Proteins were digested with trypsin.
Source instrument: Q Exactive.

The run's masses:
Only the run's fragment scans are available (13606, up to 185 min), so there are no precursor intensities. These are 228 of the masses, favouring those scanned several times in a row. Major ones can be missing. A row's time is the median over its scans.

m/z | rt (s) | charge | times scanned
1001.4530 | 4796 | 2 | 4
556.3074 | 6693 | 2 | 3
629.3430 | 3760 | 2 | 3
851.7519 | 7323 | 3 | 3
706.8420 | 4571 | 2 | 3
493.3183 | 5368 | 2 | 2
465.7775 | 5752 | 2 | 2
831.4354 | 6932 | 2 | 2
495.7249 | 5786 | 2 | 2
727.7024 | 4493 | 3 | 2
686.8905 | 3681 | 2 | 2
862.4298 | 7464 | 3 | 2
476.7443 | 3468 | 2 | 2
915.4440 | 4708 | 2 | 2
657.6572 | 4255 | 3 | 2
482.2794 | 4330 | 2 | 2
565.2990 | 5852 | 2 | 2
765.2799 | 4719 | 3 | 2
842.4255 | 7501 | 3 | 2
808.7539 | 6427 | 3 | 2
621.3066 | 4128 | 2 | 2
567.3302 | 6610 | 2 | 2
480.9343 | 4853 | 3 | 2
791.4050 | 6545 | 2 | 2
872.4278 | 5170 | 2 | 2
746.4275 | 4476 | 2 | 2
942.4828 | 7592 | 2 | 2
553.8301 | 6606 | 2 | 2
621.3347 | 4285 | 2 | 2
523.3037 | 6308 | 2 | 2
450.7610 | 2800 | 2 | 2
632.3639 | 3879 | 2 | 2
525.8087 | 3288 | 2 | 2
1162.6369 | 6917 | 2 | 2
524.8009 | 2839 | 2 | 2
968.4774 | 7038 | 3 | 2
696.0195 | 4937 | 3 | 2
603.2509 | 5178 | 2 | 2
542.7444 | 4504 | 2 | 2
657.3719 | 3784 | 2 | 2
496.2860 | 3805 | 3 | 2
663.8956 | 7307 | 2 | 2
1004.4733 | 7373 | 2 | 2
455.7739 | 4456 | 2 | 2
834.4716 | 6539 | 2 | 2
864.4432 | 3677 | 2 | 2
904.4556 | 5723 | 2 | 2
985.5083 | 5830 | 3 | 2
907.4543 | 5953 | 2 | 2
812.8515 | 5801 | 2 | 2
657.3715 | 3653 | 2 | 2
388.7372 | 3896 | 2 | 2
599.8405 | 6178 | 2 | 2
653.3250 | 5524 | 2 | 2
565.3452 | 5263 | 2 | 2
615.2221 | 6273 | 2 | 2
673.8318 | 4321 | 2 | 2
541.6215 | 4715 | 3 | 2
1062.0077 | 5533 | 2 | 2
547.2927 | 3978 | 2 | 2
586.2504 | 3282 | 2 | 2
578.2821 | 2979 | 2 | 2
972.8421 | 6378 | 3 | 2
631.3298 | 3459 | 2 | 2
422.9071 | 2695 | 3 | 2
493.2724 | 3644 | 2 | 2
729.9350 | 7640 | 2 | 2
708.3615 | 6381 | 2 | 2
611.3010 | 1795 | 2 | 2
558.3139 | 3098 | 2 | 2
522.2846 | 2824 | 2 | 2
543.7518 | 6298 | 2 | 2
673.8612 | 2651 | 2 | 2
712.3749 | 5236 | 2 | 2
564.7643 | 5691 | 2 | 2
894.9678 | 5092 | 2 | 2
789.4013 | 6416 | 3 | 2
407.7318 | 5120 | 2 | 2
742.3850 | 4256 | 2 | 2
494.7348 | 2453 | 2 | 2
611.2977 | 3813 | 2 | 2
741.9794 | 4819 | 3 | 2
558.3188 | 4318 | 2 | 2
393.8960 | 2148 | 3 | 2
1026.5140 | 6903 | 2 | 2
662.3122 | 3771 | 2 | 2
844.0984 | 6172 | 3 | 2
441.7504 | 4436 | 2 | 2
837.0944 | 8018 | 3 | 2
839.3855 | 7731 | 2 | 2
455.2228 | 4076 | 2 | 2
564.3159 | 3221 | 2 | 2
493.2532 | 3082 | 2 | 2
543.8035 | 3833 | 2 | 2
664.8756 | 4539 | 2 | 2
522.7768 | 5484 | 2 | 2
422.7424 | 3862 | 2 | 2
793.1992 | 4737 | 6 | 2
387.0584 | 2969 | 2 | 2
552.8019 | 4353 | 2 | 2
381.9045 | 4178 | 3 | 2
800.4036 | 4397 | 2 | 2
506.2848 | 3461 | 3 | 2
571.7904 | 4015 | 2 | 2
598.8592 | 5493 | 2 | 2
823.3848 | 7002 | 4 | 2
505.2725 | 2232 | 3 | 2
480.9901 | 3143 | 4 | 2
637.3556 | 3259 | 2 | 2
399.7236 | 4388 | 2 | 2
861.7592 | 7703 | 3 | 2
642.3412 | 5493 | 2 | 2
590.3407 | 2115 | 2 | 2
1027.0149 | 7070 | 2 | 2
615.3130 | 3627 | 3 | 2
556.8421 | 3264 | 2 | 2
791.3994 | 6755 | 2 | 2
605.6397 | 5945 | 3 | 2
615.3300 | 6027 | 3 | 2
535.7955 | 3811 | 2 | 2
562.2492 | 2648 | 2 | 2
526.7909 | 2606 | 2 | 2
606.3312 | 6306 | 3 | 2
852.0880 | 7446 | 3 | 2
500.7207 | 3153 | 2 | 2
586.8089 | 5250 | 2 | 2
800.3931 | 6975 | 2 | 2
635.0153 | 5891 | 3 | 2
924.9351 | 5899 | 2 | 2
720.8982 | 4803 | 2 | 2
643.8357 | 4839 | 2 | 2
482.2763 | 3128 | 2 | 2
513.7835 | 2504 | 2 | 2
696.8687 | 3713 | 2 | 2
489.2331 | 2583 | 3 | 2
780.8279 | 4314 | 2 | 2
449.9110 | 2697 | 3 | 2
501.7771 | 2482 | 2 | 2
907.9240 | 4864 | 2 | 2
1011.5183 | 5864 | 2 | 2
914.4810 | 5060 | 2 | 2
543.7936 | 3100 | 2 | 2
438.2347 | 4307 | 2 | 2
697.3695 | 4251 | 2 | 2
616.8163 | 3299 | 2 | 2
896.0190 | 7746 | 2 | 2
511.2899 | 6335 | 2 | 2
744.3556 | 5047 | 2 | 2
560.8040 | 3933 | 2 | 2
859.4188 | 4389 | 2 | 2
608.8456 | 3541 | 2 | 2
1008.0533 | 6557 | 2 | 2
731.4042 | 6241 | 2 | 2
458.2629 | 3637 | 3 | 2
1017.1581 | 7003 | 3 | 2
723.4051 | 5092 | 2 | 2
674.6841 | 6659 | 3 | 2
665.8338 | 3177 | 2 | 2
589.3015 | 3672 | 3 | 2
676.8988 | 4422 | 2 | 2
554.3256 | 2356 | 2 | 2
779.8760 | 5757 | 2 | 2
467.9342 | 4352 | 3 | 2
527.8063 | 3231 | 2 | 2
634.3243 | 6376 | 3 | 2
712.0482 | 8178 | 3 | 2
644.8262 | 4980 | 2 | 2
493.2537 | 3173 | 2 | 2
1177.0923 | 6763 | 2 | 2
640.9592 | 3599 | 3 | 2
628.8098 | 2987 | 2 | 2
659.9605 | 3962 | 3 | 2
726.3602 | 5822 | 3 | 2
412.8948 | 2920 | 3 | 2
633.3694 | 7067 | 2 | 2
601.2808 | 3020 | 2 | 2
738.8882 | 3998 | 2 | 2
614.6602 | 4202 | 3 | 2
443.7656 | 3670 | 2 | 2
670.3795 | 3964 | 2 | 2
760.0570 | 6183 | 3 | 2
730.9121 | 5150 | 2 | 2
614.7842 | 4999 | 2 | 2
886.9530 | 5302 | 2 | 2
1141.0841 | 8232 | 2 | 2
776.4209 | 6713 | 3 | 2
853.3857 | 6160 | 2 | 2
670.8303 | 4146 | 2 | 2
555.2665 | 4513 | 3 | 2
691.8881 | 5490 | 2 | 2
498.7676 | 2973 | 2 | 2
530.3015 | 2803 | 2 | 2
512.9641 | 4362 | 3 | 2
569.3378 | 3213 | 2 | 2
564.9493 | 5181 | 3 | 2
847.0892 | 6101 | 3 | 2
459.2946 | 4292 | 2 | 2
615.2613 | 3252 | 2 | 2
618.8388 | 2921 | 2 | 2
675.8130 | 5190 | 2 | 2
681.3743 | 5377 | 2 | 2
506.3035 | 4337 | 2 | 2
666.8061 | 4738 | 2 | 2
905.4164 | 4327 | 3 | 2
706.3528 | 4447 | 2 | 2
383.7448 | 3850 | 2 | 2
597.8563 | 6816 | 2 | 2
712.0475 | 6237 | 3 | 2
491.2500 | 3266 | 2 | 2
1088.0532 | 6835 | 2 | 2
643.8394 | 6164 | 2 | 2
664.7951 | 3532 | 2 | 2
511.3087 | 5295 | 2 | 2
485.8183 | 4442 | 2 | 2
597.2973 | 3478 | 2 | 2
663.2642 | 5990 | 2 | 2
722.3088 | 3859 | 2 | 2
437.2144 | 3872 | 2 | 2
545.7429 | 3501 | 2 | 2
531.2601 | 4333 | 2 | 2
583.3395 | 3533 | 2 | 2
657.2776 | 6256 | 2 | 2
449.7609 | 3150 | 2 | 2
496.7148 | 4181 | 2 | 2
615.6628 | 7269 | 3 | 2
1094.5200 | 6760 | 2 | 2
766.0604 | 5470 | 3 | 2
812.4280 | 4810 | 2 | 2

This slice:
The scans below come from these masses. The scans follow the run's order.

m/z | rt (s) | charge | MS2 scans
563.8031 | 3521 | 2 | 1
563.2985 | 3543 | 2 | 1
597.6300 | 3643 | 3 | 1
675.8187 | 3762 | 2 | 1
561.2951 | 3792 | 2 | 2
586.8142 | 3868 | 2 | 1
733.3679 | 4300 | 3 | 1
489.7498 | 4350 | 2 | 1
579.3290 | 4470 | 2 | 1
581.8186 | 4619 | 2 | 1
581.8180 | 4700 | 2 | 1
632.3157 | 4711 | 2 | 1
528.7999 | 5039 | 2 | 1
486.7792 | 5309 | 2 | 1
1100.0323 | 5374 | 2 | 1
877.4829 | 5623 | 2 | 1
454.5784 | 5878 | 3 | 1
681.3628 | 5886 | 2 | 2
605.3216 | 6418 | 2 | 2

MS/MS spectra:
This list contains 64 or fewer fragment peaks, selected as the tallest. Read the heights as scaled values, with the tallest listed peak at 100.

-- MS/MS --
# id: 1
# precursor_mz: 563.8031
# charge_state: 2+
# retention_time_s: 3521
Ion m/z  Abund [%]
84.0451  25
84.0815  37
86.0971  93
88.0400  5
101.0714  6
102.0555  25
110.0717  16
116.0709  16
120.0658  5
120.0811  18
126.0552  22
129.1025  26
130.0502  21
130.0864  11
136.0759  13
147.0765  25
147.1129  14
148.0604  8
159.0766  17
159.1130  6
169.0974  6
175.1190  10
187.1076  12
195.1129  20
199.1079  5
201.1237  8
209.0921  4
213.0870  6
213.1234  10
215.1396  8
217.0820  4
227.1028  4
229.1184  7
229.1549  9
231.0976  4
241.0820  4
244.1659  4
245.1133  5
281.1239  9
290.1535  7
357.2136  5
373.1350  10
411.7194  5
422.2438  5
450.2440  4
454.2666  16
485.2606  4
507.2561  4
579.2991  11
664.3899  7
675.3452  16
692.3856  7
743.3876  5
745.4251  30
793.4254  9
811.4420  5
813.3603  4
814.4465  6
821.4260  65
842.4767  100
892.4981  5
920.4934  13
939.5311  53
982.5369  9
Sequences that fit:
#1 GEPPPTITWK with an M+1 precursor [70%]
Assigned peaks: [(84.0451, "E-H2O immonium"), (84.0815, "K-NH3 immonium"), (86.0971, "L/I immonium"), (102.0555, "E immonium"), (129.1025, "y1-H2O"), (130.0864, "y1-NH3"), (147.1129, "y1"), (159.0766, "a2"), (745.4251, "y6"), (842.4767, "y7"), (939.5311, "y8")]

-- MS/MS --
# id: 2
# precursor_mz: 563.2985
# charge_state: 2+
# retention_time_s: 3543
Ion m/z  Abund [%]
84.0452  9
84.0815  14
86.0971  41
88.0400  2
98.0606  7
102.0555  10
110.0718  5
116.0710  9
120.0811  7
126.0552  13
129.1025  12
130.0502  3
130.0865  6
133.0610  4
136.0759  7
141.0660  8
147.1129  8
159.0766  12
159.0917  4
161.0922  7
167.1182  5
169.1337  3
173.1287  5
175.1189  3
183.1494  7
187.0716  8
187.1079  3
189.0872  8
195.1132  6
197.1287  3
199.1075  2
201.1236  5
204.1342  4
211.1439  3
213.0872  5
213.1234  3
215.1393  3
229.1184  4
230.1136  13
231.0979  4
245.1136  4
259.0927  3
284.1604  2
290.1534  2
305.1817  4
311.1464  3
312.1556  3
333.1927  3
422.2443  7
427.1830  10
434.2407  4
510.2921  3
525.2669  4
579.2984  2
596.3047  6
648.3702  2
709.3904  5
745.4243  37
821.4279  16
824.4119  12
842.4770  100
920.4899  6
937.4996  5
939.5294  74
Sequences that fit:
#1 GEPPPTITWK [95%]
Assigned peaks: [(84.0452, "E-H2O immonium"), (84.0815, "K-NH3 immonium"), (86.0971, "L/I immonium"), (102.0555, "E immonium"), (129.1025, "y1-H2O"), (130.0865, "y1-NH3"), (147.1129, "y1"), (159.0766, "a2"), (159.0917, "W immonium"), (167.1182, "internal PP-CO"), (187.0716, "b2"), (195.1132, "internal PP"), (197.1287, "internal TI-H2O"), (199.1075, "internal PT"), (215.1393, "internal TI"), (333.1927, "y2"), (434.2407, "y3"), (510.2921, "internal PPTIT"), (648.3702, "y5"), (745.4243, "y6"), (842.4770, "y7"), (939.5294, "y8")]

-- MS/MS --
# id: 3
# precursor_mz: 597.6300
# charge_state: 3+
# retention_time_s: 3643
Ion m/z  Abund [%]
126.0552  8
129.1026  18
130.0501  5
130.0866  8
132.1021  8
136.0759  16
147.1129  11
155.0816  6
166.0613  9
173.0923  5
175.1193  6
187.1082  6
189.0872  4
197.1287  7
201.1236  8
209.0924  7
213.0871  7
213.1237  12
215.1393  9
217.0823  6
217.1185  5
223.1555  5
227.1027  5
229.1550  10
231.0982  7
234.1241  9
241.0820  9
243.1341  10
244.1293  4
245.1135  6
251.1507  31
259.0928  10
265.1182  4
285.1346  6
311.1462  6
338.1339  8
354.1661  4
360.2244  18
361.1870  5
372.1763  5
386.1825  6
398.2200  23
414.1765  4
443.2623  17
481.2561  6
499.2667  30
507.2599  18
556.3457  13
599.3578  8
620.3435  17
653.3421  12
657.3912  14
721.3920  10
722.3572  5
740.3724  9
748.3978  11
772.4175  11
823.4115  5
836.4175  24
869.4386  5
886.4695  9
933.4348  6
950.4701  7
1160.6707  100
Sequences that fit:
#1 IHFTPGSTNDTIM[+15.9949]GGVK [99%]
Assigned peaks: [(129.1026, "y1-H2O"), (130.0866, "y1-NH3"), (147.1129, "y1"), (223.1555, "a2"), (229.1550, "y2-NH3"), (251.1507, "b2"), (360.2244, "y4"), (386.1825, "internal HFT"), (398.2200, "b3"), (443.2623, "y5-CH4SO"), (481.2561, "b4-H2O"), (499.2667, "b4"), (507.2599, "y5"), (556.3457, "y6-CH4SO"), (620.3435, "y6"), (653.3421, "b6"), (657.3912, "y7-CH4SO"), (721.3920, "y7"), (722.3572, "b7-H2O"), (740.3724, "b7"), (772.4175, "y8-CH4SO"), (823.4115, "b8-H2O"), (836.4175, "y8"), (886.4695, "y9-CH4SO"), (933.4348, "y9-NH3"), (950.4701, "y9")]

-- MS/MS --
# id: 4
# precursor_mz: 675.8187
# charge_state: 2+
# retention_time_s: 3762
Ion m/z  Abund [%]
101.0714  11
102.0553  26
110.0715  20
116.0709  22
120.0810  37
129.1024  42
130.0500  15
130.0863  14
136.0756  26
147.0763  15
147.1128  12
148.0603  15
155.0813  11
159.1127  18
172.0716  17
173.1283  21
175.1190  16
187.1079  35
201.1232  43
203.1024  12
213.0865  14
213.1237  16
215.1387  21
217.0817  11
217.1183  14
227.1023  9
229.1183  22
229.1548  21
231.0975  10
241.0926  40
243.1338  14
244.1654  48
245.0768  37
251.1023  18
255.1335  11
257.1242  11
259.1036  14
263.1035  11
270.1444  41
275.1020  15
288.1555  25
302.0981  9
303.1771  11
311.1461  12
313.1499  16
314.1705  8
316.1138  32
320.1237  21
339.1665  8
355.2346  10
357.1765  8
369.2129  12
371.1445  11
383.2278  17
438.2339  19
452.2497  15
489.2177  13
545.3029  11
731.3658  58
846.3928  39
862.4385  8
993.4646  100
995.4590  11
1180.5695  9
Sequences that fit:
#1 GNSVFDGELEAGR [99%]
Assigned peaks: [(102.0553, "E immonium"), (120.0810, "F immonium"), (172.0716, "b2"), (175.1190, "y1"), (241.0926, "b3-H2O"), (259.1036, "b3"), (302.0981, "internal DGE"), (303.1771, "y3"), (314.1705, "internal LEA"), (320.1237, "internal FDG"), (545.3029, "y5"), (731.3658, "y7"), (846.3928, "y8"), (993.4646, "y9")]

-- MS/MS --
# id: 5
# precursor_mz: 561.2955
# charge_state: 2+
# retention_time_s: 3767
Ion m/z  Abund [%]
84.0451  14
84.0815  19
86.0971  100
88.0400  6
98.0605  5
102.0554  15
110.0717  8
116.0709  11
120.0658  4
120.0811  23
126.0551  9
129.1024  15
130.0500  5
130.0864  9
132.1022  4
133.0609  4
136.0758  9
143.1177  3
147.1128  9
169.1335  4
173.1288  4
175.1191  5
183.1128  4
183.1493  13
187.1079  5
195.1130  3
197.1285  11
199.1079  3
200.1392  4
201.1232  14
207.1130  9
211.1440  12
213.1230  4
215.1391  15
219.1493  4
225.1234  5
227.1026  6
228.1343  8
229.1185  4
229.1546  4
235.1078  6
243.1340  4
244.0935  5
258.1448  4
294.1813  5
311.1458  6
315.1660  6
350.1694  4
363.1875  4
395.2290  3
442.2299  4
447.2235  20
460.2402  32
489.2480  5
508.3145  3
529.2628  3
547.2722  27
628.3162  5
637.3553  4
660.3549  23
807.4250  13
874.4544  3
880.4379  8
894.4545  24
Sequences that fit:
#1 GGLSFISPSEK [99%]
Assigned peaks: [(84.0451, "E-H2O immonium"), (84.0815, "K-NH3 immonium"), (86.0971, "L/I immonium"), (102.0554, "E immonium"), (120.0811, "F immonium"), (129.1024, "y1-H2O"), (130.0864, "y1-NH3"), (147.1128, "y1"), (173.1288, "internal LS-CO"), (183.1128, "internal LS-H2O"), (200.1392, "a3"), (201.1232, "internal LS"), (207.1130, "internal SF-CO"), (228.1343, "b3"), (235.1078, "internal SF"), (258.1448, "y2-H2O"), (315.1660, "b4"), (363.1875, "y3"), (442.2299, "y4-H2O"), (460.2402, "y4"), (529.2628, "y5-H2O"), (547.2722, "y5"), (660.3549, "y6"), (807.4250, "y7"), (894.4545, "y8")]

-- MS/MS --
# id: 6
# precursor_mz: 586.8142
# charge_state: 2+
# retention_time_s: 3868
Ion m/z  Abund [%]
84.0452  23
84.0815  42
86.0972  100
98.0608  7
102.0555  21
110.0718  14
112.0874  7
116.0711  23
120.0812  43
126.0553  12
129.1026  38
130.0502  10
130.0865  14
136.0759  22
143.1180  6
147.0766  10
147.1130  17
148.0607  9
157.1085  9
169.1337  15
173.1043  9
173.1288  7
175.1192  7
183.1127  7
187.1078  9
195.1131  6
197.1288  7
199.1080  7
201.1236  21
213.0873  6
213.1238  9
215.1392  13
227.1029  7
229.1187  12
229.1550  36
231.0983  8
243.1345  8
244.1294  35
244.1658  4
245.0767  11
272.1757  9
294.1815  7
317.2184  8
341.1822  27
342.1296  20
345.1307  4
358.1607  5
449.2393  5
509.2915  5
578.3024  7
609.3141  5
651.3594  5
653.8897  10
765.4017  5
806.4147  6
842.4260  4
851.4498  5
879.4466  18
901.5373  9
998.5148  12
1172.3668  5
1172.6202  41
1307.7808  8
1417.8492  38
Sequences that fit:
#1 RTFFVGGNFK [80%]
Assigned peaks: [(84.0815, "K-NH3 immonium"), (112.0874, "R-NH3 immonium"), (120.0812, "F immonium"), (129.1026, "y1-H2O"), (130.0865, "y1-NH3"), (147.1130, "y1"), (294.1815, "y2"), (578.3024, "parent-NH3++"), (651.3594, "b5"), (765.4017, "b7"), (851.4498, "a8"), (879.4466, "b8"), (998.5148, "y9-H2O"), (1172.6202, "parent")]

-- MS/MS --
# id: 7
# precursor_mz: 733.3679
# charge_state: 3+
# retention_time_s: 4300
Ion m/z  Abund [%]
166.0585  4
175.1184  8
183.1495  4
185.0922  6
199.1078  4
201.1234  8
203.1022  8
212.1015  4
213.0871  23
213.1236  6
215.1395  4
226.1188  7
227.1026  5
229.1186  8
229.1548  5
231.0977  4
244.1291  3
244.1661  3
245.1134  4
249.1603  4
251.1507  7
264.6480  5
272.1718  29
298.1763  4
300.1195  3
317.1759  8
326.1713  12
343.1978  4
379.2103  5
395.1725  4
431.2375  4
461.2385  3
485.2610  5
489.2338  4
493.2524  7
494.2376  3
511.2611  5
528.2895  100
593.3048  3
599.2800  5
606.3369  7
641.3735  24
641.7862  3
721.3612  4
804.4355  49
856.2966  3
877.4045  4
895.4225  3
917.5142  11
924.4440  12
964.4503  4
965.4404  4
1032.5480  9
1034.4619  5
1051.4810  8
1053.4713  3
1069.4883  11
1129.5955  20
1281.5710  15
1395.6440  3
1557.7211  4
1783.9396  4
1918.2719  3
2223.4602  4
Sequences that fit:
#1 LHQNIDSSSSPDIYIPQAGR [99%]
Assigned peaks: [(175.1184, "y1"), (185.0922, "internal SP"), (201.1234, "internal ID-CO"), (213.0871, "internal PD"), (226.1188, "internal PQ"), (229.1186, "internal ID"), (251.1507, "b2"), (264.6480, "y5++"), (300.1195, "internal SPD"), (326.1713, "internal PDI"), (379.2103, "b3"), (431.2375, "y4"), (489.2338, "internal PDIY"), (493.2524, "b4"), (511.2611, "y5-NH3"), (528.2895, "y5"), (606.3369, "b5"), (641.3735, "y6"), (721.3612, "b6"), (804.4355, "y7"), (895.4225, "b8"), (917.5142, "y8"), (964.4503, "b9-H2O"), (965.4404, "b9-NH3"), (1032.5480, "y9"), (1051.4810, "b10-H2O"), (1069.4883, "b10"), (1129.5955, "y10"), (1281.5710, "b12"), (1557.7211, "b14")]

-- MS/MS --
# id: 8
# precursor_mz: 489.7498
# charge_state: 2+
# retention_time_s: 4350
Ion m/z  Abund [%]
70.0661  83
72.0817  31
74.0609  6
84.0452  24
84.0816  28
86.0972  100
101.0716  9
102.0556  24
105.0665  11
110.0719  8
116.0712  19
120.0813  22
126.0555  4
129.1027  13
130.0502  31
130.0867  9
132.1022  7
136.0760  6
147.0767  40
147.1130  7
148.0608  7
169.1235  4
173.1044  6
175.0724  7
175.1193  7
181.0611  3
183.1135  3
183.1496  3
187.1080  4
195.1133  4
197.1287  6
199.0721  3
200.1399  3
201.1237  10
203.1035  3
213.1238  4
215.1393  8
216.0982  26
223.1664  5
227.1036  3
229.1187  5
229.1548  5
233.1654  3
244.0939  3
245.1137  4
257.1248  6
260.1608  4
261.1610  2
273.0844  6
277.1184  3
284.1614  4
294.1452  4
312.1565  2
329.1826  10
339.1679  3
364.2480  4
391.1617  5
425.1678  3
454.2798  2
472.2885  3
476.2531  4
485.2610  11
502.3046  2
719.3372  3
Sequences that fit:
#1 SQLFENLQ [98%]
Assigned peaks: [(84.0452, "E-H2O immonium"), (86.0972, "L/I immonium"), (101.0716, "Q immonium"), (102.0556, "E immonium"), (120.0813, "F immonium"), (130.0502, "y1-NH3"), (147.0767, "y1"), (199.0721, "b2-NH3"), (216.0982, "b2"), (260.1608, "y2"), (312.1565, "b3-NH3"), (329.1826, "b3"), (391.1617, "internal FEN"), (476.2531, "b4"), (719.3372, "b6")]

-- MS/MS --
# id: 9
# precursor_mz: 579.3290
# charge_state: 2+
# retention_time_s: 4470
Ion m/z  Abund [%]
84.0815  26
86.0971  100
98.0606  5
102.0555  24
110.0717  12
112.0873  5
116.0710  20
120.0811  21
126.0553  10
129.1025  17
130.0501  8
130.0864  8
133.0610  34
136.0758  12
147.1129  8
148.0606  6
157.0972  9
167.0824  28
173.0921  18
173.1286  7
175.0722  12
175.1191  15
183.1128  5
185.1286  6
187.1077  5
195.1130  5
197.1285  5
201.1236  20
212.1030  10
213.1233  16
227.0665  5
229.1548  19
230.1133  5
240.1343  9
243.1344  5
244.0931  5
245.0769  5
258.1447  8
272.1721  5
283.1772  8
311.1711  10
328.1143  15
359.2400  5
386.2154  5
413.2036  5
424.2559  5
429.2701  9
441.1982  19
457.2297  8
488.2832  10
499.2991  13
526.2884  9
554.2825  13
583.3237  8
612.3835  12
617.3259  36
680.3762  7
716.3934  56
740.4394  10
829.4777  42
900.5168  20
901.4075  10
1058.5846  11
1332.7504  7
Sequences that fit:
#1 VGTALVEELAR [99%]
Assigned peaks: [(86.0971, "L/I immonium"), (102.0555, "E immonium"), (112.0873, "R-NH3 immonium"), (129.1025, "a2"), (157.0972, "b2"), (175.1191, "y1"), (212.1030, "internal GTA-H2O"), (230.1133, "internal GTA"), (240.1343, "b3-H2O"), (258.1447, "b3"), (311.1711, "b4-H2O"), (359.2400, "y3"), (424.2559, "b5-H2O"), (488.2832, "y4"), (617.3259, "y5"), (716.3934, "y6"), (829.4777, "y7"), (900.5168, "y8"), (1058.5846, "y10")]

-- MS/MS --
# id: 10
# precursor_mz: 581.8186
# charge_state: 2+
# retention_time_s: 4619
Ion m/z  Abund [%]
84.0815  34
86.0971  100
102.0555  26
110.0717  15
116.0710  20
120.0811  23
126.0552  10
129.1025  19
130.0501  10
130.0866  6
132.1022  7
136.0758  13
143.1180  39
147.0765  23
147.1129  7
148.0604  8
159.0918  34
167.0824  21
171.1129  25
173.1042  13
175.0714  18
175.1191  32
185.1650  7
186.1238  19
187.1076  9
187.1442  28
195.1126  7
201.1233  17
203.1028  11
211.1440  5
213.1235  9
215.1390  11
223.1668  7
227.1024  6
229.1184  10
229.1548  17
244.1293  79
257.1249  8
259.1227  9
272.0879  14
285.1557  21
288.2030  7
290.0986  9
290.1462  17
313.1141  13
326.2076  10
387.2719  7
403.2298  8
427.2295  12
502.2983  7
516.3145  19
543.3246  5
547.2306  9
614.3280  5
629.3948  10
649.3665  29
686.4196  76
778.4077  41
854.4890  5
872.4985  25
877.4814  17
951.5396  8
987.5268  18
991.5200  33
Sequences that fit:
#1 AVNVEFVLDR with an M+1 precursor [99%]
Assigned peaks: [(86.0971, "L/I immonium"), (102.0555, "E immonium"), (120.0811, "F immonium"), (143.1180, "a2"), (171.1129, "b2"), (175.1191, "y1"), (285.1557, "b3"), (290.1462, "y2"), (403.2298, "y3"), (502.2983, "y4"), (649.3665, "y5"), (778.4077, "y6"), (877.4814, "y7"), (991.5200, "y8")]

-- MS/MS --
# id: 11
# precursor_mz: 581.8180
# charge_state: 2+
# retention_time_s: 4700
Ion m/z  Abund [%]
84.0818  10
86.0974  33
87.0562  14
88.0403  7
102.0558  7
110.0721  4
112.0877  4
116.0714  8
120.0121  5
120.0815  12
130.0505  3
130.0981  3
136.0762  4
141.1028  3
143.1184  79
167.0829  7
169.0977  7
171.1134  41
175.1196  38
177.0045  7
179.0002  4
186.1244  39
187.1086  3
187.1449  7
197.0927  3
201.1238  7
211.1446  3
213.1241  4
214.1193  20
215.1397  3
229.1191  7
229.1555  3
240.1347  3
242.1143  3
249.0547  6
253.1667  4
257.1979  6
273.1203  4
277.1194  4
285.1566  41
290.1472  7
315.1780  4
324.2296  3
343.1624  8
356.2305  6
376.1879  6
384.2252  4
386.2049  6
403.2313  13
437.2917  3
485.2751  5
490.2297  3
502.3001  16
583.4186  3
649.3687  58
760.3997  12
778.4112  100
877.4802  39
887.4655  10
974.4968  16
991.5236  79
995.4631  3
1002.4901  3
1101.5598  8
Sequences that fit:
#1 AVNVEFVLDR with an M+1 precursor [99%]
Assigned peaks: [(86.0974, "L/I immonium"), (87.0562, "N immonium"), (88.0403, "D immonium"), (102.0558, "E immonium"), (112.0877, "R-NH3 immonium"), (120.0815, "F immonium"), (143.1184, "a2"), (171.1134, "b2"), (175.1196, "y1"), (186.1244, "internal VN-CO"), (201.1238, "internal VE-CO"), (214.1193, "internal VN"), (229.1191, "internal VE"), (273.1203, "y2-NH3"), (277.1194, "internal EF"), (285.1566, "b3"), (290.1472, "y2"), (343.1624, "internal NVE"), (356.2305, "a4"), (376.1879, "internal VEF"), (384.2252, "b4"), (386.2049, "y3-NH3"), (403.2313, "y3"), (485.2751, "y4-NH3"), (490.2297, "internal NVEF"), (502.3001, "y4"), (649.3687, "y5"), (760.3997, "y6-H2O"), (778.4112, "y6"), (877.4802, "y7"), (974.4968, "y8-NH3"), (991.5236, "y8")]

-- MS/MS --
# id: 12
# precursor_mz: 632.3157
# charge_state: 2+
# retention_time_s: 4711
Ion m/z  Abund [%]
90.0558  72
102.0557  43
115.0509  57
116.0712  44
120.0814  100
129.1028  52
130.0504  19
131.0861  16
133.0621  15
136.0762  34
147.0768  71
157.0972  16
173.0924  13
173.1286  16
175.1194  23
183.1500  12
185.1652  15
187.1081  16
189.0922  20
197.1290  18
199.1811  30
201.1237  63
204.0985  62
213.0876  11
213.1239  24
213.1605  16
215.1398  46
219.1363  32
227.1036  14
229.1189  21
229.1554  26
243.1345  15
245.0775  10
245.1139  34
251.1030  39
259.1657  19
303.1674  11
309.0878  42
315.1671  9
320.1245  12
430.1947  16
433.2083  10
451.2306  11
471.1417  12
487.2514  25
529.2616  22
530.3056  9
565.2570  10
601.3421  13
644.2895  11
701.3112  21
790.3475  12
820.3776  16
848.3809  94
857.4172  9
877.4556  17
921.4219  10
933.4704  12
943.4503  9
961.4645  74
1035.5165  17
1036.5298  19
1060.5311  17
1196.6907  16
Sequences that fit:
#1 DKADVDGFLVGGA [99%]
Assigned peaks: [(90.0558, "y1"), (120.0814, "F immonium"), (147.0768, "y2"), (204.0985, "y3"), (227.1036, "b2-NH3"), (303.1674, "y4"), (315.1671, "b3"), (320.1245, "internal DGF"), (430.1947, "b4"), (433.2083, "internal DGFL"), (529.2616, "b5"), (644.2895, "b6"), (701.3112, "b7"), (848.3809, "b8"), (933.4704, "a9"), (943.4503, "b9-H2O"), (961.4645, "b9"), (1060.5311, "b10")]

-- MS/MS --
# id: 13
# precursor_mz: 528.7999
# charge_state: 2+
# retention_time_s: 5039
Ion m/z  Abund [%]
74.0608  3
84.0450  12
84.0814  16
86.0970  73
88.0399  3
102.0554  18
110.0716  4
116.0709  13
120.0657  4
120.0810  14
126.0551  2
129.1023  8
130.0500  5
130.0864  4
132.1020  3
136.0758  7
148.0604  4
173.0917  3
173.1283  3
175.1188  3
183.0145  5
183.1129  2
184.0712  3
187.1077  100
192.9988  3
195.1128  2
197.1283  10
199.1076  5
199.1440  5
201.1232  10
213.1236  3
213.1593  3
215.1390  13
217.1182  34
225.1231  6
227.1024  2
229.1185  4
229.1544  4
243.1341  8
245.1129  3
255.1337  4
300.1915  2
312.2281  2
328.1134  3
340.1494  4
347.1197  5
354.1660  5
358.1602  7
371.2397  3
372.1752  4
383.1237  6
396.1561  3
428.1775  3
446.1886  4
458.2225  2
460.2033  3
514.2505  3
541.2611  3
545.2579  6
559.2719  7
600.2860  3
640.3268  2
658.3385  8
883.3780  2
Sequences that fit:
#1 LSSGDVVVIPA [99%]
Assigned peaks: [(86.0970, "L/I immonium"), (88.0399, "D immonium"), (173.1283, "a2"), (183.1129, "b2-H2O"), (187.1077, "y2"), (199.1440, "internal VV"), (201.1232, "b2"), (213.1593, "internal VI"), (300.1915, "y3"), (312.2281, "internal VVI"), (347.1197, "internal SSGD"), (460.2033, "b5"), (541.2611, "b6-H2O"), (559.2719, "b6"), (640.3268, "b7-H2O"), (658.3385, "b7")]

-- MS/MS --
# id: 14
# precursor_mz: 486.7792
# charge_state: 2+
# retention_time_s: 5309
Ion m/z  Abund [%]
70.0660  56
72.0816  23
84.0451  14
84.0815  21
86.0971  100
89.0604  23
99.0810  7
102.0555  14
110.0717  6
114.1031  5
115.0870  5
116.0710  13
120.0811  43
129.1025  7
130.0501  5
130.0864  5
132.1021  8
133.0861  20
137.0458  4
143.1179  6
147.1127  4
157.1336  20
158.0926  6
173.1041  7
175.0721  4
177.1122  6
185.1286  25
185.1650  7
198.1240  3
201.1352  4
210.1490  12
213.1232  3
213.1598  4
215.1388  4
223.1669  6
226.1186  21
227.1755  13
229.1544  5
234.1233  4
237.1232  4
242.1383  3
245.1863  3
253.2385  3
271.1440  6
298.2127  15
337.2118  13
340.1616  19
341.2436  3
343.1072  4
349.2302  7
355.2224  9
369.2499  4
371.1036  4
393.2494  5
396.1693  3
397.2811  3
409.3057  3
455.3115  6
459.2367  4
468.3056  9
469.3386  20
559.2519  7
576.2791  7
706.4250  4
Sequences that fit: not identified

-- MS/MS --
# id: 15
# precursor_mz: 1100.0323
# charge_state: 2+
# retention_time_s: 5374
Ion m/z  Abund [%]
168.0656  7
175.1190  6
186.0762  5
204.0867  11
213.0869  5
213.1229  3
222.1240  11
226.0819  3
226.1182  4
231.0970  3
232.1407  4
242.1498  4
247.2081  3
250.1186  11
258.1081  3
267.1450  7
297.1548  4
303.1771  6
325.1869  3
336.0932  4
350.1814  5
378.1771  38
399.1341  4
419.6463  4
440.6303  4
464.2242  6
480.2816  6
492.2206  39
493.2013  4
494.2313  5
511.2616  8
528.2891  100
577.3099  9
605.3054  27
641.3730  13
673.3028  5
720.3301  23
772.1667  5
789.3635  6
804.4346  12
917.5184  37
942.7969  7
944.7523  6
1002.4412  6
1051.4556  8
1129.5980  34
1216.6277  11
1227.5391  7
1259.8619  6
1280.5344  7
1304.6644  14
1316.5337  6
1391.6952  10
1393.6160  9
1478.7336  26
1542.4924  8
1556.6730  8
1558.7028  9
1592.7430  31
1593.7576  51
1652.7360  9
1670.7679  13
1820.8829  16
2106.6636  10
Sequences that fit:
#1 LHQN[+0.9840]IDSSSSPDIYIPQAGR [30%]
Assigned peaks: [(175.1190, "y1"), (232.1407, "y2"), (297.1548, "internal PQA"), (303.1771, "y3"), (494.2313, "b4"), (511.2616, "y5-NH3"), (528.2891, "y5"), (641.3730, "y6"), (804.4346, "y7"), (917.5184, "y8"), (1129.5980, "y10"), (1216.6277, "y11"), (1558.7028, "b14"), (1592.7430, "y15"), (1593.7576, "y15 isotope"), (1820.8829, "y17")]

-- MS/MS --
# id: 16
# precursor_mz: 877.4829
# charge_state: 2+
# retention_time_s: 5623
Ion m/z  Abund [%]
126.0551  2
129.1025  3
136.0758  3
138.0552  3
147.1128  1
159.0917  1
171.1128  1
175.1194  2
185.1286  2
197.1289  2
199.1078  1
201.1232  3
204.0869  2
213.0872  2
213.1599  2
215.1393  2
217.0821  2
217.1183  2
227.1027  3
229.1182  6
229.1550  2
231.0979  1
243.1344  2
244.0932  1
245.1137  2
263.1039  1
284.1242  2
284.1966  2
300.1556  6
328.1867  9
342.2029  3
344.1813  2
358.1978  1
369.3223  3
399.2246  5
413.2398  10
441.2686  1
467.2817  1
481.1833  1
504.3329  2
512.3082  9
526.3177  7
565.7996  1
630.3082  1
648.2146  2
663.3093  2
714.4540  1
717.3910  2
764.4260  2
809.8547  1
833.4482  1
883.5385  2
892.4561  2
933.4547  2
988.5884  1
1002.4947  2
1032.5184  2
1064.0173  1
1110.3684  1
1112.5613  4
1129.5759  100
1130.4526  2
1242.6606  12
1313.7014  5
Sequences that fit:
#1 VLDLAIPVNRPGQFQS [99%]
Assigned peaks: [(185.1286, "internal LA"), (197.1289, "internal PV"), (201.1232, "internal LD-CO"), (213.1599, "b2"), (217.0821, "y2-NH3"), (229.1182, "internal LD"), (300.1556, "internal DLA"), (328.1867, "b3"), (342.2029, "internal LDL"), (413.2398, "internal LDLA"), (441.2686, "b4"), (512.3082, "b5"), (663.3093, "y6"), (933.4547, "y8"), (1032.5184, "y9"), (1129.5759, "y10"), (1242.6606, "y11"), (1313.7014, "y12")]

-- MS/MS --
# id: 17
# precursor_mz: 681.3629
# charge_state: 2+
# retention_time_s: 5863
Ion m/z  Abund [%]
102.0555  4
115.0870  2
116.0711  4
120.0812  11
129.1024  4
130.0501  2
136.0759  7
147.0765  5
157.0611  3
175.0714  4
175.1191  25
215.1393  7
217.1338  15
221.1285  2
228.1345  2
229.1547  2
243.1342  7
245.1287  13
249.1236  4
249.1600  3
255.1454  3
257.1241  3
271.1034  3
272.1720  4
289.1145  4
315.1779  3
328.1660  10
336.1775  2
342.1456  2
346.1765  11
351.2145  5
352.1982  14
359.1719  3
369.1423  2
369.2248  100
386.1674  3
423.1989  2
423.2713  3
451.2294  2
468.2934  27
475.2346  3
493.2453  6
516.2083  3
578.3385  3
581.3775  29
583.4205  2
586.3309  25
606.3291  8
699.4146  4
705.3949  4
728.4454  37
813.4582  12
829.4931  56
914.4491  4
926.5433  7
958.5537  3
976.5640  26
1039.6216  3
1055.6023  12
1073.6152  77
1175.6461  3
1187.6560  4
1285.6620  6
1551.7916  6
Sequences that fit:
#1 SSNPFTFLVPPR [99%]
Assigned peaks: [(120.0812, "F immonium"), (147.0765, "a2"), (157.0611, "b2-H2O"), (175.0714, "b2"), (175.1191, "y1"), (217.1338, "internal PF-CO"), (221.1285, "internal FT-CO"), (245.1287, "internal PF"), (249.1236, "internal FT"), (255.1454, "y2-NH3"), (271.1034, "b3-H2O"), (272.1720, "y2"), (289.1145, "b3"), (328.1660, "internal PFT-H2O"), (346.1765, "internal PFT"), (351.2145, "y3-H2O"), (352.1982, "y3-NH3"), (359.1719, "internal NPF"), (369.1423, "b4-NH3"), (369.2248, "y3"), (386.1674, "b4"), (468.2934, "y4"), (493.2453, "internal PFTF"), (516.2083, "b5-NH3"), (581.3775, "y5"), (606.3291, "internal PFTFL"), (705.3949, "internal PFTFLV"), (728.4454, "y6"), (829.4931, "y7"), (958.5537, "y8-H2O"), (976.5640, "y8"), (1055.6023, "y9-H2O"), (1073.6152, "y9"), (1187.6560, "y10")]

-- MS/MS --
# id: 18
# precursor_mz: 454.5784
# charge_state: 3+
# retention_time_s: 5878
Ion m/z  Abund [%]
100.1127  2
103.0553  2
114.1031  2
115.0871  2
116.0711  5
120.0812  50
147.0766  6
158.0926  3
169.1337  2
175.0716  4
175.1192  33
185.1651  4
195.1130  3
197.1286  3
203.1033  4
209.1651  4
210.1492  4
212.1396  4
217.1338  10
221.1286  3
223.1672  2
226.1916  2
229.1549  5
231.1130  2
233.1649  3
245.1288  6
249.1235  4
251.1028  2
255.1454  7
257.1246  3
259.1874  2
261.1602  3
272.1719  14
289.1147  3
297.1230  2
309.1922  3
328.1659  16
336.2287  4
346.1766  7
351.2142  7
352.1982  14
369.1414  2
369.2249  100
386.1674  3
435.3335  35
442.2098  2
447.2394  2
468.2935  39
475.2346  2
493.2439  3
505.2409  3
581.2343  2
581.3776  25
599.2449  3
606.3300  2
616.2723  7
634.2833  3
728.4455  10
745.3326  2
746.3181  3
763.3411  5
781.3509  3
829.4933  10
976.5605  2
The same neutral mass as scan 17, at another charge and at about the same time. The peaks in common include that scan's y1, y2, y3, y4, y5, y6, y7 and y8.
Sequences that fit:
#1 SSNPFTFLVPPR [99%]
Assigned peaks: [(120.0812, "F immonium"), (147.0766, "a2"), (158.0926, "y1-NH3"), (169.1337, "internal VP-CO"), (175.0716, "b2"), (175.1192, "y1"), (195.1130, "internal PP"), (197.1286, "internal VP"), (217.1338, "internal PF-CO"), (221.1286, "internal FT-CO"), (231.1130, "internal FT-H2O"), (233.1649, "internal FL-CO"), (245.1288, "internal PF"), (249.1235, "internal FT"), (255.1454, "y2-NH3"), (261.1602, "internal FL"), (272.1719, "y2"), (289.1147, "b3"), (328.1659, "internal PFT-H2O"), (346.1766, "internal PFT"), (351.2142, "y3-H2O"), (352.1982, "y3-NH3"), (369.1414, "b4-NH3"), (369.2249, "y3"), (386.1674, "b4"), (468.2935, "y4"), (493.2439, "internal PFTF"), (581.3776, "y5"), (606.3300, "internal PFTFL"), (616.2723, "b6-H2O"), (634.2833, "b6"), (728.4455, "y6"), (763.3411, "b7-H2O"), (781.3509, "b7"), (829.4933, "y7"), (976.5605, "y8")]

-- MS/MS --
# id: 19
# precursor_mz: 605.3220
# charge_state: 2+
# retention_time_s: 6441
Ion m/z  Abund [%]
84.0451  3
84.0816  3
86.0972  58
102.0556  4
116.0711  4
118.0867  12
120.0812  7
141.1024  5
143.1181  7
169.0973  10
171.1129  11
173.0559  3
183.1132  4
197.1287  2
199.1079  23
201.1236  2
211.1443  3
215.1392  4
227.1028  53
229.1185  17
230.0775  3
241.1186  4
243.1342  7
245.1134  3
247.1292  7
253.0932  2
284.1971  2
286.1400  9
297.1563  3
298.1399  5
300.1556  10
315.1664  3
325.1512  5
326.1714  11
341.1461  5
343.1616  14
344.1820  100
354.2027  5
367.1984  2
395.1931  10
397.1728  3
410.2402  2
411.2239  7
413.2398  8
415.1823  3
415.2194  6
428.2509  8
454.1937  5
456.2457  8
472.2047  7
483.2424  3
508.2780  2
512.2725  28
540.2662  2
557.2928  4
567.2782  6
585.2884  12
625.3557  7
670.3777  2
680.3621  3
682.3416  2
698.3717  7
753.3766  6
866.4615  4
Sequences that fit:
#1 GDLGIEIPAPEV [99%]
Assigned peaks: [(84.0451, "E-H2O immonium"), (86.0972, "L/I immonium"), (102.0556, "E immonium"), (118.0867, "y1"), (141.1024, "internal PA-CO"), (143.1181, "internal LG-CO"), (169.0973, "internal PA"), (171.1129, "internal LG"), (173.0559, "b2"), (199.1079, "internal PE-CO"), (211.1443, "internal IP"), (215.1392, "internal IE-CO"), (227.1028, "internal PE"), (229.1185, "y2-H2O"), (243.1342, "internal IE"), (247.1292, "y2"), (284.1971, "internal LGI"), (286.1400, "b3"), (298.1399, "internal APE"), (300.1556, "internal GIE"), (315.1664, "a4"), (325.1512, "b4-H2O"), (326.1714, "y3-H2O"), (343.1616, "b4"), (344.1820, "y3"), (395.1931, "internal PAPE"), (411.2239, "internal EIPA"), (413.2398, "internal LGIE"), (415.2194, "y4"), (428.2509, "a5"), (456.2457, "b5"), (512.2725, "y5"), (557.2928, "a6"), (567.2782, "b6-H2O"), (585.2884, "b6"), (625.3557, "y6"), (670.3777, "a7"), (680.3621, "b7-H2O"), (698.3717, "b7"), (866.4615, "b9")]

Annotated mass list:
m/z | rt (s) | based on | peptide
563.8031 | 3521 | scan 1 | GEPPPTITWK with an M+1 precursor (uncertain)
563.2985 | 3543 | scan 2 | GEPPPTITWK
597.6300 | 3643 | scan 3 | IHFTPGSTNDTIM[+15.9949]GGVK
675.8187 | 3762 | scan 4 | GNSVFDGELEAGR
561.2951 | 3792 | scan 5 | GGLSFISPSEK
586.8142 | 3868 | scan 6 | RTFFVGGNFK (uncertain)
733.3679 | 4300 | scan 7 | LHQNIDSSSSPDIYIPQAGR
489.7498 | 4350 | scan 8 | SQLFENLQ
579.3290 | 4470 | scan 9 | VGTALVEELAR
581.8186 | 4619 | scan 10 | AVNVEFVLDR with an M+1 precursor
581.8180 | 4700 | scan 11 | AVNVEFVLDR with an M+1 precursor
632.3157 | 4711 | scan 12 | DKADVDGFLVGGA
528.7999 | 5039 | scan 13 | LSSGDVVVIPA
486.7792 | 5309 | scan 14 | unknown
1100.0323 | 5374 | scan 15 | LHQN[+0.9840]IDSSSSPDIYIPQAGR (only a guess)
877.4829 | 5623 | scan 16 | VLDLAIPVNRPGQFQS
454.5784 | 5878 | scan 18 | SSNPFTFLVPPR
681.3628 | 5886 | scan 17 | SSNPFTFLVPPR
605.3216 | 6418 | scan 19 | GDLGIEIPAPEV